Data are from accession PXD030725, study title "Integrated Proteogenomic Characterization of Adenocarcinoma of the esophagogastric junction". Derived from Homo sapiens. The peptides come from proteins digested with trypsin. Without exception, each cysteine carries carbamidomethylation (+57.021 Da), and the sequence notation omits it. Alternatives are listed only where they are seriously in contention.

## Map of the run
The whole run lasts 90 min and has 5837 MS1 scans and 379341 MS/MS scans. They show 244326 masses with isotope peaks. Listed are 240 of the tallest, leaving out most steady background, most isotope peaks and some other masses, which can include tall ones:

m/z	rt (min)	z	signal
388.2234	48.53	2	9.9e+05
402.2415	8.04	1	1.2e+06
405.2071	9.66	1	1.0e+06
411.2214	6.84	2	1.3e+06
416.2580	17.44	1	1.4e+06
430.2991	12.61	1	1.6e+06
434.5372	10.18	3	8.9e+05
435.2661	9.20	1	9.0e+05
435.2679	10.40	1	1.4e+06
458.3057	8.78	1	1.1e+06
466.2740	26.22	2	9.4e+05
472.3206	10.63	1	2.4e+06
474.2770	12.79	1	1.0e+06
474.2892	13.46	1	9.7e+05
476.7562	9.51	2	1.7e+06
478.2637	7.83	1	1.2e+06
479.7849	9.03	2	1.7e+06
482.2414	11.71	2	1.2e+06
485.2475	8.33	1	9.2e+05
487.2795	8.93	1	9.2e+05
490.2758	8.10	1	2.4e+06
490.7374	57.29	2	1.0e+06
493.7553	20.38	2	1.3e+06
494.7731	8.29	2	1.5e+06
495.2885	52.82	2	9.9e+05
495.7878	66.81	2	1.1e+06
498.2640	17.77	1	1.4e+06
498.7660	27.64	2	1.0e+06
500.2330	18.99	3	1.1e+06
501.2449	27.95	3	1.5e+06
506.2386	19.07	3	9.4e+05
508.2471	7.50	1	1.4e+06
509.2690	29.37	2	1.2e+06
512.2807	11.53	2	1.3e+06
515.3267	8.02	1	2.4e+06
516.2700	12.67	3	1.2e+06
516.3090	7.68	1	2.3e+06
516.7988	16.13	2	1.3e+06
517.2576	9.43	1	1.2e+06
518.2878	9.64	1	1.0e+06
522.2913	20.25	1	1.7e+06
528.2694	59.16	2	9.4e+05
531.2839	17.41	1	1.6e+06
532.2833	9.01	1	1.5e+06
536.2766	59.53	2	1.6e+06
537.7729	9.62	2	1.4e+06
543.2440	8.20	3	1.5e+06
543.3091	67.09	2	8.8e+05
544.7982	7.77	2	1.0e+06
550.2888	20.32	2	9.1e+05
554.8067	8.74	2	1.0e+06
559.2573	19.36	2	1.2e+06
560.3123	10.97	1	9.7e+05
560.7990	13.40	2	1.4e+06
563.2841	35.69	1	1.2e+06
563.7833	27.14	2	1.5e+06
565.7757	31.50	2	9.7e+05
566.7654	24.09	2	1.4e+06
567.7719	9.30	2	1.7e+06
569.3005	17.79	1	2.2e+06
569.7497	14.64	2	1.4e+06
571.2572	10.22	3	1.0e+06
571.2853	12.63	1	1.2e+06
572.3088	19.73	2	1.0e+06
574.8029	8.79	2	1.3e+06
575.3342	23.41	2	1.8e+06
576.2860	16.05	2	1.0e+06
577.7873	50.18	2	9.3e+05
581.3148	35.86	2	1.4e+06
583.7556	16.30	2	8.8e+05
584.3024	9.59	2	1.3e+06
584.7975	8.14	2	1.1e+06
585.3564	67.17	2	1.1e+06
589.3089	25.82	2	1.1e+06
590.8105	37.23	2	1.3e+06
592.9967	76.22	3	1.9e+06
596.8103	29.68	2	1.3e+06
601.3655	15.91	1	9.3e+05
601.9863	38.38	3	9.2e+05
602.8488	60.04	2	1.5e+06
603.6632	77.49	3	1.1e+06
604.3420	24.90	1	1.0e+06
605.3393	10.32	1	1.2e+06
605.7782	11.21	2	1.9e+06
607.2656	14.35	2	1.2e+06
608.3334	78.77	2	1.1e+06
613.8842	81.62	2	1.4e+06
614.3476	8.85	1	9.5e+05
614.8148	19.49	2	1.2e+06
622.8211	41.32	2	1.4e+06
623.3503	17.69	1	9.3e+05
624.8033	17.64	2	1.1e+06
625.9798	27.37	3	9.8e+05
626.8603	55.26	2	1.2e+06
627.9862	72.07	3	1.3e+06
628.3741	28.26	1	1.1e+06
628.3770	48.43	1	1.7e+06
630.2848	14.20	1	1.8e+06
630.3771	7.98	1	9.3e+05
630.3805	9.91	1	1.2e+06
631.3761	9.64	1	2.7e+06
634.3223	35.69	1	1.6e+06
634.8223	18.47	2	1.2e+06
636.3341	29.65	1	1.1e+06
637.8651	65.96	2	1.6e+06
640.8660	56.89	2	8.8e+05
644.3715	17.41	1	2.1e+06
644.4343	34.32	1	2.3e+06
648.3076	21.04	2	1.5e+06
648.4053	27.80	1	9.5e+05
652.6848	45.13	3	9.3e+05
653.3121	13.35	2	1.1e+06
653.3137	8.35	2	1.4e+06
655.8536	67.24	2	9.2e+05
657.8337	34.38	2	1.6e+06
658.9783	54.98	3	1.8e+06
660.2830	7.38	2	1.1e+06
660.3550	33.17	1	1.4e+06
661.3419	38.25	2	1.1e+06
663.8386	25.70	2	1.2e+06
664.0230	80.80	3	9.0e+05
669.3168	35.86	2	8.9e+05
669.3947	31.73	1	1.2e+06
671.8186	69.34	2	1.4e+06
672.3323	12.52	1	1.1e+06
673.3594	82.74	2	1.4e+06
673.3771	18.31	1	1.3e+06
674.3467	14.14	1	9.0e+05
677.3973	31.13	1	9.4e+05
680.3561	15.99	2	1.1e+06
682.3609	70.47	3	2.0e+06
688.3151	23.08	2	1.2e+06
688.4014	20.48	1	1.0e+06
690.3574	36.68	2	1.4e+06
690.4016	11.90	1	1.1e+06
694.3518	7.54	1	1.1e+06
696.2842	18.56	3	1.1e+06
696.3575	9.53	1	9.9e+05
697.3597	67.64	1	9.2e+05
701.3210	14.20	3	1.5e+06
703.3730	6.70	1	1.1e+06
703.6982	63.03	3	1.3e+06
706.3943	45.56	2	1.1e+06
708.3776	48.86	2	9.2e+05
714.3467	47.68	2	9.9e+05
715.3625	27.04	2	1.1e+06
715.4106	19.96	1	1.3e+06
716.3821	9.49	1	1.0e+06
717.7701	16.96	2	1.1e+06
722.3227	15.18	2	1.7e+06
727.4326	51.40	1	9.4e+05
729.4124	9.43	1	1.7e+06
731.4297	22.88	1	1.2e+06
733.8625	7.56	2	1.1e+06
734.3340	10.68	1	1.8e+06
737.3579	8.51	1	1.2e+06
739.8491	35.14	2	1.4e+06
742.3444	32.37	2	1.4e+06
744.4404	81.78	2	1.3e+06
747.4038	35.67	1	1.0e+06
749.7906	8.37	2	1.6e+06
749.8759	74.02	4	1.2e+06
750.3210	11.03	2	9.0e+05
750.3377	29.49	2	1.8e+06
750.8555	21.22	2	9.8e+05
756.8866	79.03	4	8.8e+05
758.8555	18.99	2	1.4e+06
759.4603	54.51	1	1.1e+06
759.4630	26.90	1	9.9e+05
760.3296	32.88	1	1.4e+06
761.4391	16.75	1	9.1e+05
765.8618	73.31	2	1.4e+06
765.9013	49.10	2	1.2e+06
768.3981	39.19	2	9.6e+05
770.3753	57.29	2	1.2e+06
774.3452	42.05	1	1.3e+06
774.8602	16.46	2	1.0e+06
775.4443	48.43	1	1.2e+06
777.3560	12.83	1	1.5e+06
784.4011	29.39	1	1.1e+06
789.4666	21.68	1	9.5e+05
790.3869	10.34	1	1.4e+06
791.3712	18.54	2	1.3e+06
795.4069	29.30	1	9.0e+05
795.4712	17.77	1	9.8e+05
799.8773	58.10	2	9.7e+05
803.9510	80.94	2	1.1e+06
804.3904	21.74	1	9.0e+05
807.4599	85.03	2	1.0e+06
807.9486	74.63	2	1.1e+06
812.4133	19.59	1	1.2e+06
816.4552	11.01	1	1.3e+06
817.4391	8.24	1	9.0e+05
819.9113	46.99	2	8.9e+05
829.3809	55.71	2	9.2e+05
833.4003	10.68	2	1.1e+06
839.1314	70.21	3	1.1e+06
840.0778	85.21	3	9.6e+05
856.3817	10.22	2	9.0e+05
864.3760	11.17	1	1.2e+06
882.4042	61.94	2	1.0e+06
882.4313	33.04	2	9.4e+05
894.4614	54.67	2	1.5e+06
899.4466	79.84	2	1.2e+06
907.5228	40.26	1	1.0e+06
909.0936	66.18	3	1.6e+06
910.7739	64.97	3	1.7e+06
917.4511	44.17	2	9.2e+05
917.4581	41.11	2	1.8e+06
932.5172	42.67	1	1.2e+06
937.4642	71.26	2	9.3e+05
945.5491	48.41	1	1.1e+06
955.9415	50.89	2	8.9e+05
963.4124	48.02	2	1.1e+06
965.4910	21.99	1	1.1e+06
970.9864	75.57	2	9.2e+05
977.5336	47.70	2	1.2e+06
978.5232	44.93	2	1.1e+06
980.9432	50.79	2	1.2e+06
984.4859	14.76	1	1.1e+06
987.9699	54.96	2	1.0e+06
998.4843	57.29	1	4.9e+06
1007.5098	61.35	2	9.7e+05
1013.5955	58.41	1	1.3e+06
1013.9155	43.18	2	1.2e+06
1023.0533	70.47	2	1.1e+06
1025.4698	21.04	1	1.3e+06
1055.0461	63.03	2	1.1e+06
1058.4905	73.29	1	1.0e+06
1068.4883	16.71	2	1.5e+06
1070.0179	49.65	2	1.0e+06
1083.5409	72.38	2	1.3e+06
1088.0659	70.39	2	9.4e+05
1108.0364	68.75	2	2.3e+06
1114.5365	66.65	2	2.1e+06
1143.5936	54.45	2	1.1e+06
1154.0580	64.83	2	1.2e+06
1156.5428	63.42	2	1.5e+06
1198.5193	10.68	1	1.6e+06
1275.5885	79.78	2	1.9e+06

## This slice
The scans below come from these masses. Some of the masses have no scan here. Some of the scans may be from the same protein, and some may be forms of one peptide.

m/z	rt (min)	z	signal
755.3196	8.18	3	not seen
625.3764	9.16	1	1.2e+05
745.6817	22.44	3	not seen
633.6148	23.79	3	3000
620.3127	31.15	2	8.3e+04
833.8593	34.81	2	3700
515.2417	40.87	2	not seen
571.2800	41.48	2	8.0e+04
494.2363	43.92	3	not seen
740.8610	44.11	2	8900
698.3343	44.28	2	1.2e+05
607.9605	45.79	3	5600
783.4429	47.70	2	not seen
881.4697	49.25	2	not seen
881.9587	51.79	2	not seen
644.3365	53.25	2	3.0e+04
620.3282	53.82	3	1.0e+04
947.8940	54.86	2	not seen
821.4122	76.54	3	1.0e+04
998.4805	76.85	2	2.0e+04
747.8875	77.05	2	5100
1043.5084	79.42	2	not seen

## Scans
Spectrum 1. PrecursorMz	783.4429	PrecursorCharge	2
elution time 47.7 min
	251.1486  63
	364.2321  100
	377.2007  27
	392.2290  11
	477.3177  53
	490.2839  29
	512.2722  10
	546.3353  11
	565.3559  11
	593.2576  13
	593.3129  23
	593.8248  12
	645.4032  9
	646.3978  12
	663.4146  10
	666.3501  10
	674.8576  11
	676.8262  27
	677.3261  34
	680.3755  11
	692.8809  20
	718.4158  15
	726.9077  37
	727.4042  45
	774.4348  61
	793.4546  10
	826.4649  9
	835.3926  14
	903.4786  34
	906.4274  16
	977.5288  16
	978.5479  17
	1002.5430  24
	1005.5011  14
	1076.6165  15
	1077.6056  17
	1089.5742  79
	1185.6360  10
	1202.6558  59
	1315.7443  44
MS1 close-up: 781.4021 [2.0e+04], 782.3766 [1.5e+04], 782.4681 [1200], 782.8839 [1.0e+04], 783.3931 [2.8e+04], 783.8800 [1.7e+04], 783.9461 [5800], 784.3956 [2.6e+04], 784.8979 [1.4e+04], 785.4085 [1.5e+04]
Assignments: b3 (364.2321); y10 (1089.5742); b2 (251.1486); y7 (774.4348); y11 (1202.6558); b4 (477.3177); y13²⁺+i (727.4042); y12 (1315.7443); y13²⁺ (726.9077); y8 (903.4786); y4 (490.2839); y3 (377.2007); y9 (1002.5430); y11-NH3²⁺ (593.3129); b9 (977.5288); b10 (1076.6165); b5-H2O (546.3353); b6 (663.4146); y11-NH3 (1185.6360); b6-H2O (645.4032)
Sequence: LHLLSVEGQVIETK
Certainty: 99%
Next best: none
Source protein: Cytochrome P450 20A1 (CYP20A1, Q6UW02)

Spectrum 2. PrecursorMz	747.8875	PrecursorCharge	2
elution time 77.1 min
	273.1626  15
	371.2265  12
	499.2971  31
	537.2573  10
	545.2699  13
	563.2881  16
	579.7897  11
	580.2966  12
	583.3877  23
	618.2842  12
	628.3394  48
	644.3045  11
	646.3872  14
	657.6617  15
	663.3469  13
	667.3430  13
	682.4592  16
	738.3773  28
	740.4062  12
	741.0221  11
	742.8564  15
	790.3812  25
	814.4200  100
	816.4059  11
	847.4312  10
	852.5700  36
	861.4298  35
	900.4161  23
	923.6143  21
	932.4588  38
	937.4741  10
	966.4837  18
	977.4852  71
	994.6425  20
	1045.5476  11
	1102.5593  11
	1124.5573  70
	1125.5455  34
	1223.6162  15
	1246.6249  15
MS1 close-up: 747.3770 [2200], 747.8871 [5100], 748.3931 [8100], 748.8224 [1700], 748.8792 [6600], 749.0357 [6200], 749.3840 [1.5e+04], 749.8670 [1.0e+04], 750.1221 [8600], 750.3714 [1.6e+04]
Assignments: y6 (814.4200); y7 (977.4852); y8 (1124.5573); y5 (628.3394); y4 (499.2971); y9 (1223.6162); b6-H2O (663.3469); b4 (371.2265)
Sequence: ASLVFYWEPLNR
Certainty: 99%
Next best: none
Source protein: Pyridoxine-5'-phosphate oxidase (PNPO, Q9NVS9)

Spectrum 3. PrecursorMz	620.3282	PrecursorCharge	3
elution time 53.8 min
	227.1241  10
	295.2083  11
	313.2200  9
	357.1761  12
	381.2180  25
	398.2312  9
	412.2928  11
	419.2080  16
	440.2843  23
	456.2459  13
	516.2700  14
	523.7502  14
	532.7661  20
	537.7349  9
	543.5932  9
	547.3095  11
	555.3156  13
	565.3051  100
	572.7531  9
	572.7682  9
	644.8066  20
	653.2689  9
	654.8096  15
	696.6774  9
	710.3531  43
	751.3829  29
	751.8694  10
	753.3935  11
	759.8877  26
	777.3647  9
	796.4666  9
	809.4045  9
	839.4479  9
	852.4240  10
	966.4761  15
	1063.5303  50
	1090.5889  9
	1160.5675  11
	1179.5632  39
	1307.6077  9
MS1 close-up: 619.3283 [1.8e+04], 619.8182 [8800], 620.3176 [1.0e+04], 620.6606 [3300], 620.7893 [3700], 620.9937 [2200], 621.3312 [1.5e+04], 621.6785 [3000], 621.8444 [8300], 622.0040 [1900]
Assignments: y5 (565.3051); y9 (1063.5303); y12²⁺ (710.3531); y6 (751.3829); y13²⁺ (759.8877); y3 (381.2180); b5 (440.2843); y11-H2O²⁺ (644.8066); y8 (966.4761); y9-NH3²⁺ (523.7502); internal VLQD (456.2459); internal LQD (357.1761); a5 (412.2928); y7 (852.4240); b8 (796.4666); b11-H2O (1090.5889)
Sequence: ALGVVLQDPNTWPSPHK
Certainty: 99%
Next best: none
Source protein: Cytochrome P450 20A1 (CYP20A1, Q6UW02)

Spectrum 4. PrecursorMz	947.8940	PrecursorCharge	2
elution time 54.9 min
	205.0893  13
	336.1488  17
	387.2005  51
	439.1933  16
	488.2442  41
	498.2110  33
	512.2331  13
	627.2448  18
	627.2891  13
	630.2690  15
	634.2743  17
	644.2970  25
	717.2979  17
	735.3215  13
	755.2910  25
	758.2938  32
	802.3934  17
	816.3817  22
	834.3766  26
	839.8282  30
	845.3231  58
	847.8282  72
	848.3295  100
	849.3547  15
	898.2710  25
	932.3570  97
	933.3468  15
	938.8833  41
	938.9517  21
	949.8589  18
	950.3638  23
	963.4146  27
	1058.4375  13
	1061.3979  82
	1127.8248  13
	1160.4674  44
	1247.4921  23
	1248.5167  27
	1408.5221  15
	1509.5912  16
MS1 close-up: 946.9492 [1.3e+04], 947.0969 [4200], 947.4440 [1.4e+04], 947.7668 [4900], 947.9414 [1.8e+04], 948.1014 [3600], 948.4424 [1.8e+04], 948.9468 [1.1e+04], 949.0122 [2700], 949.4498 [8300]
Assignments: y13²⁺+i (848.3295); y7 (932.3570); y8 (1061.3979); y13²⁺ (847.8282); y6 (845.3231); b3 (387.2005); y9 (1160.4674); b4 (488.2442); parent-H2O²⁺ (938.8833); y3 (498.2110); y5 (758.2938); b8 (963.4146); b7 (834.3766); y10 (1247.4921); y4 (627.2448); b6-H2O (717.2979); b5-H2O (630.2690)
Sequence: SLWTCSVESSMEYCR
Certainty: 99%
Next best: none
Source protein: Integrator complex subunit 13 (INTS13, Q9NVM9)

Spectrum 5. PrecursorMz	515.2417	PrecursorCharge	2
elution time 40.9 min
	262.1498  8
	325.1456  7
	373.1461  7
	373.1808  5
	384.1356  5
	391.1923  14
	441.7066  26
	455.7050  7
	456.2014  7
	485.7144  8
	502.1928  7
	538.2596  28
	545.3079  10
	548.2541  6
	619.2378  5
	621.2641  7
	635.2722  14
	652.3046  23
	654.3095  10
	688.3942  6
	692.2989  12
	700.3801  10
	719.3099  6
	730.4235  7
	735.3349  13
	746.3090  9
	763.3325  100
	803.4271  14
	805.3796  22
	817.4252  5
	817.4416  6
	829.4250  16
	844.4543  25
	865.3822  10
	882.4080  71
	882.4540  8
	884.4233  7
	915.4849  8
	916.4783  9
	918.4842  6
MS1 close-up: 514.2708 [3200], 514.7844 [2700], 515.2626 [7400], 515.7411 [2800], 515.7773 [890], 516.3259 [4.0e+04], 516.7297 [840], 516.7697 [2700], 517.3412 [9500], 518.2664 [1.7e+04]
Assignments: y7 (882.4080); y4 (538.2596); y7²⁺ (441.7066); y5 (652.3046); y3 (391.1923); y5-NH3 (635.2722); y6 (735.3349); y7-NH3 (865.3822); y2 (262.1498); y3-H2O (373.1808)
Sequence: FFT(-18.01)NFESR
Certainty: 90%
Next best: none
Source protein: Pyridoxine-5'-phosphate oxidase (PNPO, Q9NVS9)

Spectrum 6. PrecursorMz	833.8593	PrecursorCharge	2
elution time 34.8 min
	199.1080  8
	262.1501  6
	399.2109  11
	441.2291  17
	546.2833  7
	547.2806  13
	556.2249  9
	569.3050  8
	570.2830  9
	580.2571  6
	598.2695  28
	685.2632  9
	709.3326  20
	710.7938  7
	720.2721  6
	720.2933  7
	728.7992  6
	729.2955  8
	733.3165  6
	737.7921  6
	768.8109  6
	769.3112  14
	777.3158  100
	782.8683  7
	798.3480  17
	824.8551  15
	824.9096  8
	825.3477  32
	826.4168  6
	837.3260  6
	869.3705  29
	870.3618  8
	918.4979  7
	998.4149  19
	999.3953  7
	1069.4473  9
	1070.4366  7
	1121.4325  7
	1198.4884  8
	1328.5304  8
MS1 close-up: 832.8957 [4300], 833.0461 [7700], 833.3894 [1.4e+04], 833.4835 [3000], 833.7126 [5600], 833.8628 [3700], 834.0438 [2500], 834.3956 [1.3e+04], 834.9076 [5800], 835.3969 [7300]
Assignments: y12²⁺ (777.3158); parent-NH3²⁺ (825.3477); y6 (869.3705); b5 (598.2695); y5 (709.3326); y7 (998.4149); b7 (798.3480); parent-H2O²⁺ (824.8551); y3 (399.2109); internal PEEEAE (685.2632); y8 (1069.4473); internal PEEEA (556.2249); y11²⁺+i (729.2955); y9 (1198.4884); y4 (546.2833); b9 (1121.4325); y2 (262.1501); y11²⁺ (728.7992); y12-NH3²⁺ (768.8109); b5-H2O (580.2571); y11-NH3²⁺ (720.2721); b12-H2O²⁺ (737.7921)
Sequence: LPEEEAECYFHSR
Certainty: 99%
Next best: none
Source protein: Pyridoxine-5'-phosphate oxidase (PNPO, Q9NVS9)

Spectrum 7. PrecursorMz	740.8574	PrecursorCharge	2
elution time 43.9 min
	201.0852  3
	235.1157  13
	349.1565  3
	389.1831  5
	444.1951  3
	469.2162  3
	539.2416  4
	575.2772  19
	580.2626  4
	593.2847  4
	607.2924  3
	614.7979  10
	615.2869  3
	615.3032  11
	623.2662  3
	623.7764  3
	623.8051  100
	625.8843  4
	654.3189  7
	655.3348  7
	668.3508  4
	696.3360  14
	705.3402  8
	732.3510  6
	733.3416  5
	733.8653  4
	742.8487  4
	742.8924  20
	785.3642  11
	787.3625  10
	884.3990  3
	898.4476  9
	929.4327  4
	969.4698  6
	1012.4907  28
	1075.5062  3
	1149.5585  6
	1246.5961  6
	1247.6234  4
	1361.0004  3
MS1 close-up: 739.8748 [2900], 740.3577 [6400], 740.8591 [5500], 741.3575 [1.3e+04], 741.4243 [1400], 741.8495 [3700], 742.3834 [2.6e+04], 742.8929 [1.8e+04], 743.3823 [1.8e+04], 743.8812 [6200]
Assignments: y10²⁺ (623.8051); y8 (1012.4907); y9²⁺ (575.2772); b6 (696.3360); internal PH (235.1157); y6 (785.3642); y10-H2O²⁺+i (615.3032); y10-H2O²⁺ (614.7979); y7 (898.4476); y11²⁺ (705.3402); y5 (654.3189); parent-NH3²⁺ (732.3510); y9 (1149.5585); y10 (1246.5961); y3-NH3 (389.1831); a6 (668.3508); b10-H2O²⁺ (593.2847); b9 (1075.5062); y10-NH3²⁺ (615.2869); b4 (469.2162)
Sequence: AYPHNLMTFQMK
Certainty: 99%
Next best: none
Source protein: Translocating chain-associated membrane protein 1 (TRAM1, Q15629)

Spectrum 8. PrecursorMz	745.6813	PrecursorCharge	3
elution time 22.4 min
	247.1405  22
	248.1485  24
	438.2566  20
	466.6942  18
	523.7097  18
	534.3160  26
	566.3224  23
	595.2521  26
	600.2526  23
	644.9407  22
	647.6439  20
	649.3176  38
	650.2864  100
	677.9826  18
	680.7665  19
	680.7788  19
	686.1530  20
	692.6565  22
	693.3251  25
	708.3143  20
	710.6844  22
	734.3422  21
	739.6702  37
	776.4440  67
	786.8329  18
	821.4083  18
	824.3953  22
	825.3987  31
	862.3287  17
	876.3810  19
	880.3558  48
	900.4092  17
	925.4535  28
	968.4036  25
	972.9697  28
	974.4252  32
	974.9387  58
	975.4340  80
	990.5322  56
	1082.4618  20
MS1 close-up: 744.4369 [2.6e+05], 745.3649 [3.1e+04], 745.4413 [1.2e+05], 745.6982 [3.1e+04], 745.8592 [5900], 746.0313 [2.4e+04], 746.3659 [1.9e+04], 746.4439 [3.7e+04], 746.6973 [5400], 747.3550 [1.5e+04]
Assignments: y6 (776.4440); y8 (990.5322); b8-NH3 (880.3558); parent-H2O³⁺ (739.6702); y4 (534.3160); b5 (595.2521); b9 (968.4036); y7²⁺ (438.2566); b10 (1082.4618); b12²⁺ (680.7788)
Sequence: EEQHANTSANYDVELLHHK
Certainty: 90%
Next best: none
Source protein: Integrator complex subunit 13 (INTS13, Q9NVM9)

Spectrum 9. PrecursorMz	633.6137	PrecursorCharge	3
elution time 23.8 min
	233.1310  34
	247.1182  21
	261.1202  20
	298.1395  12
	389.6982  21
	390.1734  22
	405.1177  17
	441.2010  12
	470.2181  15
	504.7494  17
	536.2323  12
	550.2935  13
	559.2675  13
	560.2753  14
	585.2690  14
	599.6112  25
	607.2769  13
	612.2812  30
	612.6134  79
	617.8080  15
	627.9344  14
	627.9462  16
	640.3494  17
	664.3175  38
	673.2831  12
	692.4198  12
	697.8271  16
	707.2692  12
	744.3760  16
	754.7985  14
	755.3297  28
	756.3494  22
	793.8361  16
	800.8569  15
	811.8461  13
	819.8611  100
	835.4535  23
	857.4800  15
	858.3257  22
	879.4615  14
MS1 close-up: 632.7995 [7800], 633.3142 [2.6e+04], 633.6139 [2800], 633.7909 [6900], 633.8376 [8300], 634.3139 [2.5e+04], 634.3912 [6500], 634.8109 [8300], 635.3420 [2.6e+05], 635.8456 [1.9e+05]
Assignments: b13²⁺ (819.8611); y5 (664.3175); a2 (233.1310); parent-CH4SO³⁺ (612.2812); y12²⁺ (755.3297); b3 (390.1734); parent-NH3³⁺ (627.9462); y11²⁺ (697.8271); y10²⁺ (617.8080); y9-H2O²⁺ (559.2675); b4-CH4SO (441.2010)
Sequence: M(+15.99)LEDCVQETIHEHNK
Certainty: 90%
Next best: none
Source protein: Integrator complex subunit 13 (INTS13, Q9NVM9)

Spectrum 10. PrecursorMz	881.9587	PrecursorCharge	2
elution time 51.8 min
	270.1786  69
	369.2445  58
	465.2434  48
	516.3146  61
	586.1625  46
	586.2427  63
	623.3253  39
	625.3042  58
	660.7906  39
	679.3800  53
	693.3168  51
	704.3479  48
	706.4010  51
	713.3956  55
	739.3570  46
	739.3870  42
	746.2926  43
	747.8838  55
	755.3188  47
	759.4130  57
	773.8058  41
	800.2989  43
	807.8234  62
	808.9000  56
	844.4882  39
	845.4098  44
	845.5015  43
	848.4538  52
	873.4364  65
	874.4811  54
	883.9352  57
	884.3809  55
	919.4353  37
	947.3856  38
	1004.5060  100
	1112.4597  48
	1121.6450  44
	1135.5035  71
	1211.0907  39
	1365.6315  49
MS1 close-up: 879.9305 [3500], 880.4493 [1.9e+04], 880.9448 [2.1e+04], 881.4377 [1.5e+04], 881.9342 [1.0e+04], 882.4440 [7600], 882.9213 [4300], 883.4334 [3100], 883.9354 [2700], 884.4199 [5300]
Assignments: none made
Sequence: unidentified

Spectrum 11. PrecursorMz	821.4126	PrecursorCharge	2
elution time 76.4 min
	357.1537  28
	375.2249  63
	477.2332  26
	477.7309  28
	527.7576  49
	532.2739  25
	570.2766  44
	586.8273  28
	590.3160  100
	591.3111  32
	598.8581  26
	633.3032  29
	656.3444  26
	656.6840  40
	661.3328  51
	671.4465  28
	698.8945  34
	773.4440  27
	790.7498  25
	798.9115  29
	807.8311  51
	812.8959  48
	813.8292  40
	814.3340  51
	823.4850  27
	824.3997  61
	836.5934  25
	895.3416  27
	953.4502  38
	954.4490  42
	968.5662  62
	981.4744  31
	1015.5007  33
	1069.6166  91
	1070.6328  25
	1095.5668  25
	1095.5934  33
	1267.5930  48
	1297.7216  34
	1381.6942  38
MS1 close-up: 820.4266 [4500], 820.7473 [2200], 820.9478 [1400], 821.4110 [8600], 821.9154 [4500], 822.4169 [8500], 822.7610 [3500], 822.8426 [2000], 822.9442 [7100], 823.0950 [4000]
Assignments: none made
Sequence: unassigned

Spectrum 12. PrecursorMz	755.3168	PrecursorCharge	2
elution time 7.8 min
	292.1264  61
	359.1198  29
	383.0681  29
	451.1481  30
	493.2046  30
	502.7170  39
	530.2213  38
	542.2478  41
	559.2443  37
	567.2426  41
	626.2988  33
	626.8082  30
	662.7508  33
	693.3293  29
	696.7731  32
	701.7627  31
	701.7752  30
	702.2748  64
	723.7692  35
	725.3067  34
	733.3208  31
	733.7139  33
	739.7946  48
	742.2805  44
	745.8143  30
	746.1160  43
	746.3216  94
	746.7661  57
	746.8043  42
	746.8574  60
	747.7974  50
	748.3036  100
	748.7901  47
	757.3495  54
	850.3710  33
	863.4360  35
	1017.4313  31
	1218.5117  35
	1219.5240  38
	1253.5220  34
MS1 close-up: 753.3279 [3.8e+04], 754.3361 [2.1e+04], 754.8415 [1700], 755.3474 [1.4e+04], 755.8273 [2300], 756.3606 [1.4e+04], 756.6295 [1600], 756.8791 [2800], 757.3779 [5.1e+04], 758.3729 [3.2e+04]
Assignments: none made
Sequence: no reliable match

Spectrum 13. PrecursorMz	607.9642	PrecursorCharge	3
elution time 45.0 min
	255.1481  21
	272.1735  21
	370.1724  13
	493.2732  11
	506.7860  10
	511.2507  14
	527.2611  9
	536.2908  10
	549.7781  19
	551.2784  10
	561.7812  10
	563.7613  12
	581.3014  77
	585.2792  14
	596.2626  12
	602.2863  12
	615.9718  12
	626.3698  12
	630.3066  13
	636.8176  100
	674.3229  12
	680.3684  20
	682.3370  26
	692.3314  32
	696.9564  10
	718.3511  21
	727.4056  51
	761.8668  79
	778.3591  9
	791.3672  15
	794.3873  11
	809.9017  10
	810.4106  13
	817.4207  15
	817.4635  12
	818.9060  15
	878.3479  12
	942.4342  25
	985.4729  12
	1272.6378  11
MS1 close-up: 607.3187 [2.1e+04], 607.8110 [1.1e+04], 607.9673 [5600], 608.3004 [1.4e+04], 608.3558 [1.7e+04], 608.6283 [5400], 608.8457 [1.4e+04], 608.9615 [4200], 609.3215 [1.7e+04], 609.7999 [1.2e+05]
Assignments: y11²⁺ (636.8176); y13²⁺ (761.8668); y5 (581.3014); internal PETQHV (692.3314); y12²⁺ (718.3511); a2 (272.1735); y6 (680.3684); y7 (817.4207); y14-NH3²⁺+i (810.4106); parent-NH3³⁺ (602.2863); y11 (1272.6378); y14-NH3²⁺ (809.9017)
Sequence: WLSYPETQHVPLSQH
Certainty: 90%
Next best: none
Source protein: Cytochrome P450 20A1 (CYP20A1, Q6UW02)

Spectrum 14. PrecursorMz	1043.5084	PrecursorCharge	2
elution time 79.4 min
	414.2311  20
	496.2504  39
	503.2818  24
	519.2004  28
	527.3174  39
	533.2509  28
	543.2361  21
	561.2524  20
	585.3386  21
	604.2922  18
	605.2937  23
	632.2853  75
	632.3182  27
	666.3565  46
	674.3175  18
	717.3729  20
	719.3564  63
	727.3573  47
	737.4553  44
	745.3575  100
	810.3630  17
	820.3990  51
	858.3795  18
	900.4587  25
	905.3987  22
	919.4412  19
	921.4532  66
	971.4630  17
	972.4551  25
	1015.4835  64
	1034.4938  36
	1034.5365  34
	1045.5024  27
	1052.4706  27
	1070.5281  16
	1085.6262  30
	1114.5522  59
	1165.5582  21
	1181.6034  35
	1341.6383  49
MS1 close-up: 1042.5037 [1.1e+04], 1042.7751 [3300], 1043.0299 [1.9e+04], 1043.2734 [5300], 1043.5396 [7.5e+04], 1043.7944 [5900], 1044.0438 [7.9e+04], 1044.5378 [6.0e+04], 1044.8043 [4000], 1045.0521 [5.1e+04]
Assignments: b5 (632.2853); y8 (921.4532); y6 (719.3564); y7 (820.3990); y11 (1341.6383); b6-H2O (727.3573); parent-H2O²⁺ (1034.4938); y10 (1181.6034); y9 (1034.5365); a4 (533.2509); internal CTWA (519.2004); y5 (632.3182); b8 (1052.4706); y4 (503.2818); b7 (905.3987); b9 (1165.5582); b4-H2O (543.2361); b4 (561.2524); a5 (604.2922)
Sequence: LCTWAICFLTTSEEVQK
Certainty: 99%
Next best: none
Source protein: Cytochrome P450 20A1 (CYP20A1, Q6UW02)

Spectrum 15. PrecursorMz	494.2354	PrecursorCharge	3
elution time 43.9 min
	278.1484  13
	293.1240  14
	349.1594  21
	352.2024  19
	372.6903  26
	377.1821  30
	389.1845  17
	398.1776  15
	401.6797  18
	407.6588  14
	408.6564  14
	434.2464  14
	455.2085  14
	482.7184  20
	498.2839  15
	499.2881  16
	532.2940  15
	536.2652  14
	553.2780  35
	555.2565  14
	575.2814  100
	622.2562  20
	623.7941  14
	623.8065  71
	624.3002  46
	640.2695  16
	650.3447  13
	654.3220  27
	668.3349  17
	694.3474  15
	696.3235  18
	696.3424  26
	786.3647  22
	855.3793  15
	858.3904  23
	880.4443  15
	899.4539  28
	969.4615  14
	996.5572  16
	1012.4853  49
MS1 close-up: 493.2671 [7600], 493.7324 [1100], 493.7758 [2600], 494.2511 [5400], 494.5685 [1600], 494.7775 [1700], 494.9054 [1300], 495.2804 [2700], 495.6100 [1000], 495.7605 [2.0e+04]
The same neutral mass as scan 7, in a different charge state and at about the same time. Shared peaks include that scan's b6, y5, y8, y9²⁺ and y10²⁺.
Assignments: y9²⁺ (575.2814); y10²⁺ (623.8065); y8 (1012.4853); y4 (553.2780); internal TFQ (377.1821); y5 (654.3220); b6 (696.3424); internal PHN (349.1594); y11-H2O²⁺ (696.3235); y3-NH3 (389.1845); y7-H2O (880.4443); internal YPH (398.1776); y2 (278.1484)
Sequence: AYPHNLMTFQMK
Certainty: 99%
Next best: none
Source protein: Translocating chain-associated membrane protein 1 (TRAM1, Q15629)

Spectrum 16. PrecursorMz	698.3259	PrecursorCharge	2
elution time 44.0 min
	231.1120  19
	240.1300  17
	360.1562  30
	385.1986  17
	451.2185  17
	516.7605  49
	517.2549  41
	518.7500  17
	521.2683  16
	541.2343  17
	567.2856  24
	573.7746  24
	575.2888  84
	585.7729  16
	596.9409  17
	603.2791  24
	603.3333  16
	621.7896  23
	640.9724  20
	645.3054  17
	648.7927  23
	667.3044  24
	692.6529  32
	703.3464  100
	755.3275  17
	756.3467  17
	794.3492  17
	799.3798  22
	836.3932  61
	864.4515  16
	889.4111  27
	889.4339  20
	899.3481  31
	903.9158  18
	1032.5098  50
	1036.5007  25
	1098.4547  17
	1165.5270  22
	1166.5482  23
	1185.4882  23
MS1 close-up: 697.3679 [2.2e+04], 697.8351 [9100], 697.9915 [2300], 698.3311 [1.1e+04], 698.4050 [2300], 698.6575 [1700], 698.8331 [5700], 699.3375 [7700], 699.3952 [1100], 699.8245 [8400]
Assignments: y6 (703.3464); y5 (575.2888); b3 (360.1562); y8 (1036.5007); y10²⁺ (648.7927); y9 (1165.5270); y7 (889.4339); b2 (231.1120); y8²⁺ (518.7500)
Sequence: VMEFWQGQTNR
Certainty: 99%
Next best: none
Source protein: Pyridoxine-5'-phosphate oxidase (PNPO, Q9NVS9)

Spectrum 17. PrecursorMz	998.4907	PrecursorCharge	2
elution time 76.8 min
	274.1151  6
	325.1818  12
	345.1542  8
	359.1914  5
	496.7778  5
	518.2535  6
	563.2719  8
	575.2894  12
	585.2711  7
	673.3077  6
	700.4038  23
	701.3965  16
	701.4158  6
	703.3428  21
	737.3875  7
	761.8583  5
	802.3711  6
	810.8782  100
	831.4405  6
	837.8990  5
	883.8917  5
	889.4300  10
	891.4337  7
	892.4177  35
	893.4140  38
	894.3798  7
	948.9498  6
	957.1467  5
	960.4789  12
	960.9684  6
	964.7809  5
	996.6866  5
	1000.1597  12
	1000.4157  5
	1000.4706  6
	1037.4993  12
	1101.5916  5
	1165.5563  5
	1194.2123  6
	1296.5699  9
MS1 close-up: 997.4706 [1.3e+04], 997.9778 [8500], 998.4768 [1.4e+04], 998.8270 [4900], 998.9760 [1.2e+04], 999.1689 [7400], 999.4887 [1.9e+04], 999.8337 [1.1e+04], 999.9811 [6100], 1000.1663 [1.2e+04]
Compared with scan 16, this peptide measures about 600.33 Da heavier. Recurring here: scan 16's y5, y6 and y7. Shifted by that mass, divided by the ion's charge: that scan's b2 to 831.4405 (b7 here), b3 to 960.4789 (b8 here), y10²⁺ to 948.9498 (y15²⁺ here).
Assignments: y13²⁺ (810.8782); y14²⁺ (892.4177); b6 (700.4038); y6 (703.3428); b8 (960.4789); y5 (575.2894); y7 (889.4300); y10 (1296.5699); internal PQVME (585.2711); y13-NH3²⁺ (802.3711); y15²⁺ (948.9498); b7 (831.4405); y14-NH3²⁺ (883.8917); y9 (1165.5563)
Sequence: VLYPQVMEFWQGQTNR
Certainty: 99%
Next best: none
Source protein: Pyridoxine-5'-phosphate oxidase (PNPO, Q9NVS9)

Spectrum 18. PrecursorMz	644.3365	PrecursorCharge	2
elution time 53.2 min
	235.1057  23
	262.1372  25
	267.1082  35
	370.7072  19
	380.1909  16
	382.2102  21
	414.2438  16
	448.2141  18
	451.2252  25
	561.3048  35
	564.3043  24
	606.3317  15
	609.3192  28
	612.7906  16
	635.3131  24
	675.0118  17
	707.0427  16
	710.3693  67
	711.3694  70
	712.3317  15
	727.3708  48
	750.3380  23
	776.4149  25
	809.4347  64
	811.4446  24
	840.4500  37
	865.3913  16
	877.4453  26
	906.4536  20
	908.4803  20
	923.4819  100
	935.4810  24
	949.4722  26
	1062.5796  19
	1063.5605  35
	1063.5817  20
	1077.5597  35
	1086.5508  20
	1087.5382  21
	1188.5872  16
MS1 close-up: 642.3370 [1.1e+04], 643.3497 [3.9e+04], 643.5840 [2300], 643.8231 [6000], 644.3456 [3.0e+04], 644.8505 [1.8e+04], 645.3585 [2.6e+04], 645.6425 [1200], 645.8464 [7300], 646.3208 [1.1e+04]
Assignments: b6 (727.3708); b7 (840.4500); b2 (267.1082); y4 (561.3048); b4 (451.2252); y2 (262.1372); b5 (564.3043); y7 (908.4803); y3 (448.2141); b3 (380.1909)
Sequence: HEIALYIWDK
Certainty: 99%
Next best: none
Source protein: Beta-1,3-glucosyltransferase (B3GLCT, Q6Y288)

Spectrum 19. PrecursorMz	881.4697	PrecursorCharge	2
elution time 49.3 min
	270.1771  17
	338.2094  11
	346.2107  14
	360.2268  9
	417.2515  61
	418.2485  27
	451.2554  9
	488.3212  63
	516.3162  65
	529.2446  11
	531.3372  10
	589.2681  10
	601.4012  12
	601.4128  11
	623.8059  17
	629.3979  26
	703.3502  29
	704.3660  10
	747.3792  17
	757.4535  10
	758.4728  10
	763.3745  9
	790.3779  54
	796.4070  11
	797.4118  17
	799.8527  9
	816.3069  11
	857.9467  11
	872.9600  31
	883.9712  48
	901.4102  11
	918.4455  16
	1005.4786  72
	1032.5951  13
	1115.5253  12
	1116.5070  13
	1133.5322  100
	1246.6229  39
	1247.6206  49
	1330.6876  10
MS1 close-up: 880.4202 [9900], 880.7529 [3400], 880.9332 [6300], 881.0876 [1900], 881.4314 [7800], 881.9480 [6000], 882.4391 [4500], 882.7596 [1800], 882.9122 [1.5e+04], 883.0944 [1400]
Assignments: y10 (1133.5322); y9 (1005.4786); b5 (516.3162); a5 (488.3212); b4 (417.2515); y7 (790.3779); y11+i (1247.6206); y11 (1246.6229); parent-NH3²⁺ (872.9600); y6 (703.3502); b6 (629.3979); b3 (270.1771); y11²⁺ (623.8059); y8 (918.4455); internal VFV (346.2107); y10-NH3 (1116.5070); y10-H2O (1115.5253); a6 (601.4012); y14²⁺ (796.4070); y8-NH3 (901.4102); b7 (757.4535); internal IVF (360.2268)
Sequence: GIVFVIQSQSNSFHAK
Certainty: 99%
Next best: none
Source protein: Beta-1,3-glucosyltransferase (B3GLCT, Q6Y288)

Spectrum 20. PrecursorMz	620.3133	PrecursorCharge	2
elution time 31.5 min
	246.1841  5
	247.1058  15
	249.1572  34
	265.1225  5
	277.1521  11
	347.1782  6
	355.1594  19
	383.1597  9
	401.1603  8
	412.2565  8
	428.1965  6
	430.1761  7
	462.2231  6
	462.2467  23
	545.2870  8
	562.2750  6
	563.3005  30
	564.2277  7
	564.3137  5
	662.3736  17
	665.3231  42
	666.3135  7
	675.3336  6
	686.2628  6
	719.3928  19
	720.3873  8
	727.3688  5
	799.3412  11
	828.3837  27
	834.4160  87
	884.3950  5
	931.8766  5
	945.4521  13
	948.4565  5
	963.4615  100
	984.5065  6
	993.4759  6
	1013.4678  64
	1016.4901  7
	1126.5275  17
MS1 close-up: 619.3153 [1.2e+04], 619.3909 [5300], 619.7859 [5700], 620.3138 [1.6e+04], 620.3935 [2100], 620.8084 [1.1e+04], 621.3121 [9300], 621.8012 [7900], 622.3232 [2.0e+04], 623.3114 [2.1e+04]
Assignments: y9 (963.4615); y8 (834.4160); a2 (249.1572); y5 (563.3005); y4 (462.2467); y7 (719.3928); y10 (1126.5275); y6 (662.3736); y9-H2O (945.4521); b2 (277.1521); y5-H2O (545.2870)
Sequence: LYEN(+0.98)GVTDSLK
Certainty: 99%
Next best: none
Source protein: Cytochrome P450 20A1 (CYP20A1, Q6UW02)

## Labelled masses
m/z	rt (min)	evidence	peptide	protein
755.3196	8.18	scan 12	unlabelled	-
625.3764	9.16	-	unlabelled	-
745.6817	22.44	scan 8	EEQHANTSANYDVELLHHK	INTS13
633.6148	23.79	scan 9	M(+15.99)LEDCVQETIHEHNK	INTS13
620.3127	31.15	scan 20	LYEN(+0.98)GVTDSLK	CYP20A1
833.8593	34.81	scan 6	LPEEEAECYFHSR	PNPO
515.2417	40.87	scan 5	FFT(-18.01)NFESR	PNPO
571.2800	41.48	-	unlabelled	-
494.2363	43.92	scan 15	AYPHNLMTFQMK	TRAM1
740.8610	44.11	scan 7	AYPHNLMTFQMK	TRAM1
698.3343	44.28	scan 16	VMEFWQGQTNR	PNPO
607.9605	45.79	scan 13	WLSYPETQHVPLSQH	CYP20A1
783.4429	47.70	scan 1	LHLLSVEGQVIETK	CYP20A1
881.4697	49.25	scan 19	GIVFVIQSQSNSFHAK	B3GLCT
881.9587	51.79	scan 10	unlabelled	-
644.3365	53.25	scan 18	HEIALYIWDK	B3GLCT
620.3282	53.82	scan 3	ALGVVLQDPNTWPSPHK	CYP20A1
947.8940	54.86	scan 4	SLWTCSVESSMEYCR	INTS13
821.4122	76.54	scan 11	unlabelled	-
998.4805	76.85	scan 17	VLYPQVMEFWQGQTNR	PNPO
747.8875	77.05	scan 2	ASLVFYWEPLNR	PNPO
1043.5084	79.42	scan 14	LCTWAICFLTTSEEVQK	CYP20A1

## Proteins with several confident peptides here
- Scans 1, 3, 13, 14 and 20: 5 peptides of Cytochrome P450 20A1 (CYP20A1, Q6UW02). These scans cover residues 126-136, 153-167, 284-300, 367-383 and 430-443 of its 462 residues.
- Scans 2, 5, 6, 16 and 17: 5 peptides of Pyridoxine-5'-phosphate oxidase (PNPO, Q9NVS9). These scans cover residues 109-116, 127-138, 149-161 and 210-225 of its 261 residues.
- Scans 4, 8 and 9: 3 peptides of Integrator complex subunit 13 (INTS13, Q9NVM9). These scans cover residues 50-64, 174-188 and 269-287 of its 706 residues.
- Scans 18 and 19: 2 peptides of Beta-1,3-glucosyltransferase (B3GLCT, Q6Y288). These scans cover residues 57-72 and 219-228 of its 498 residues.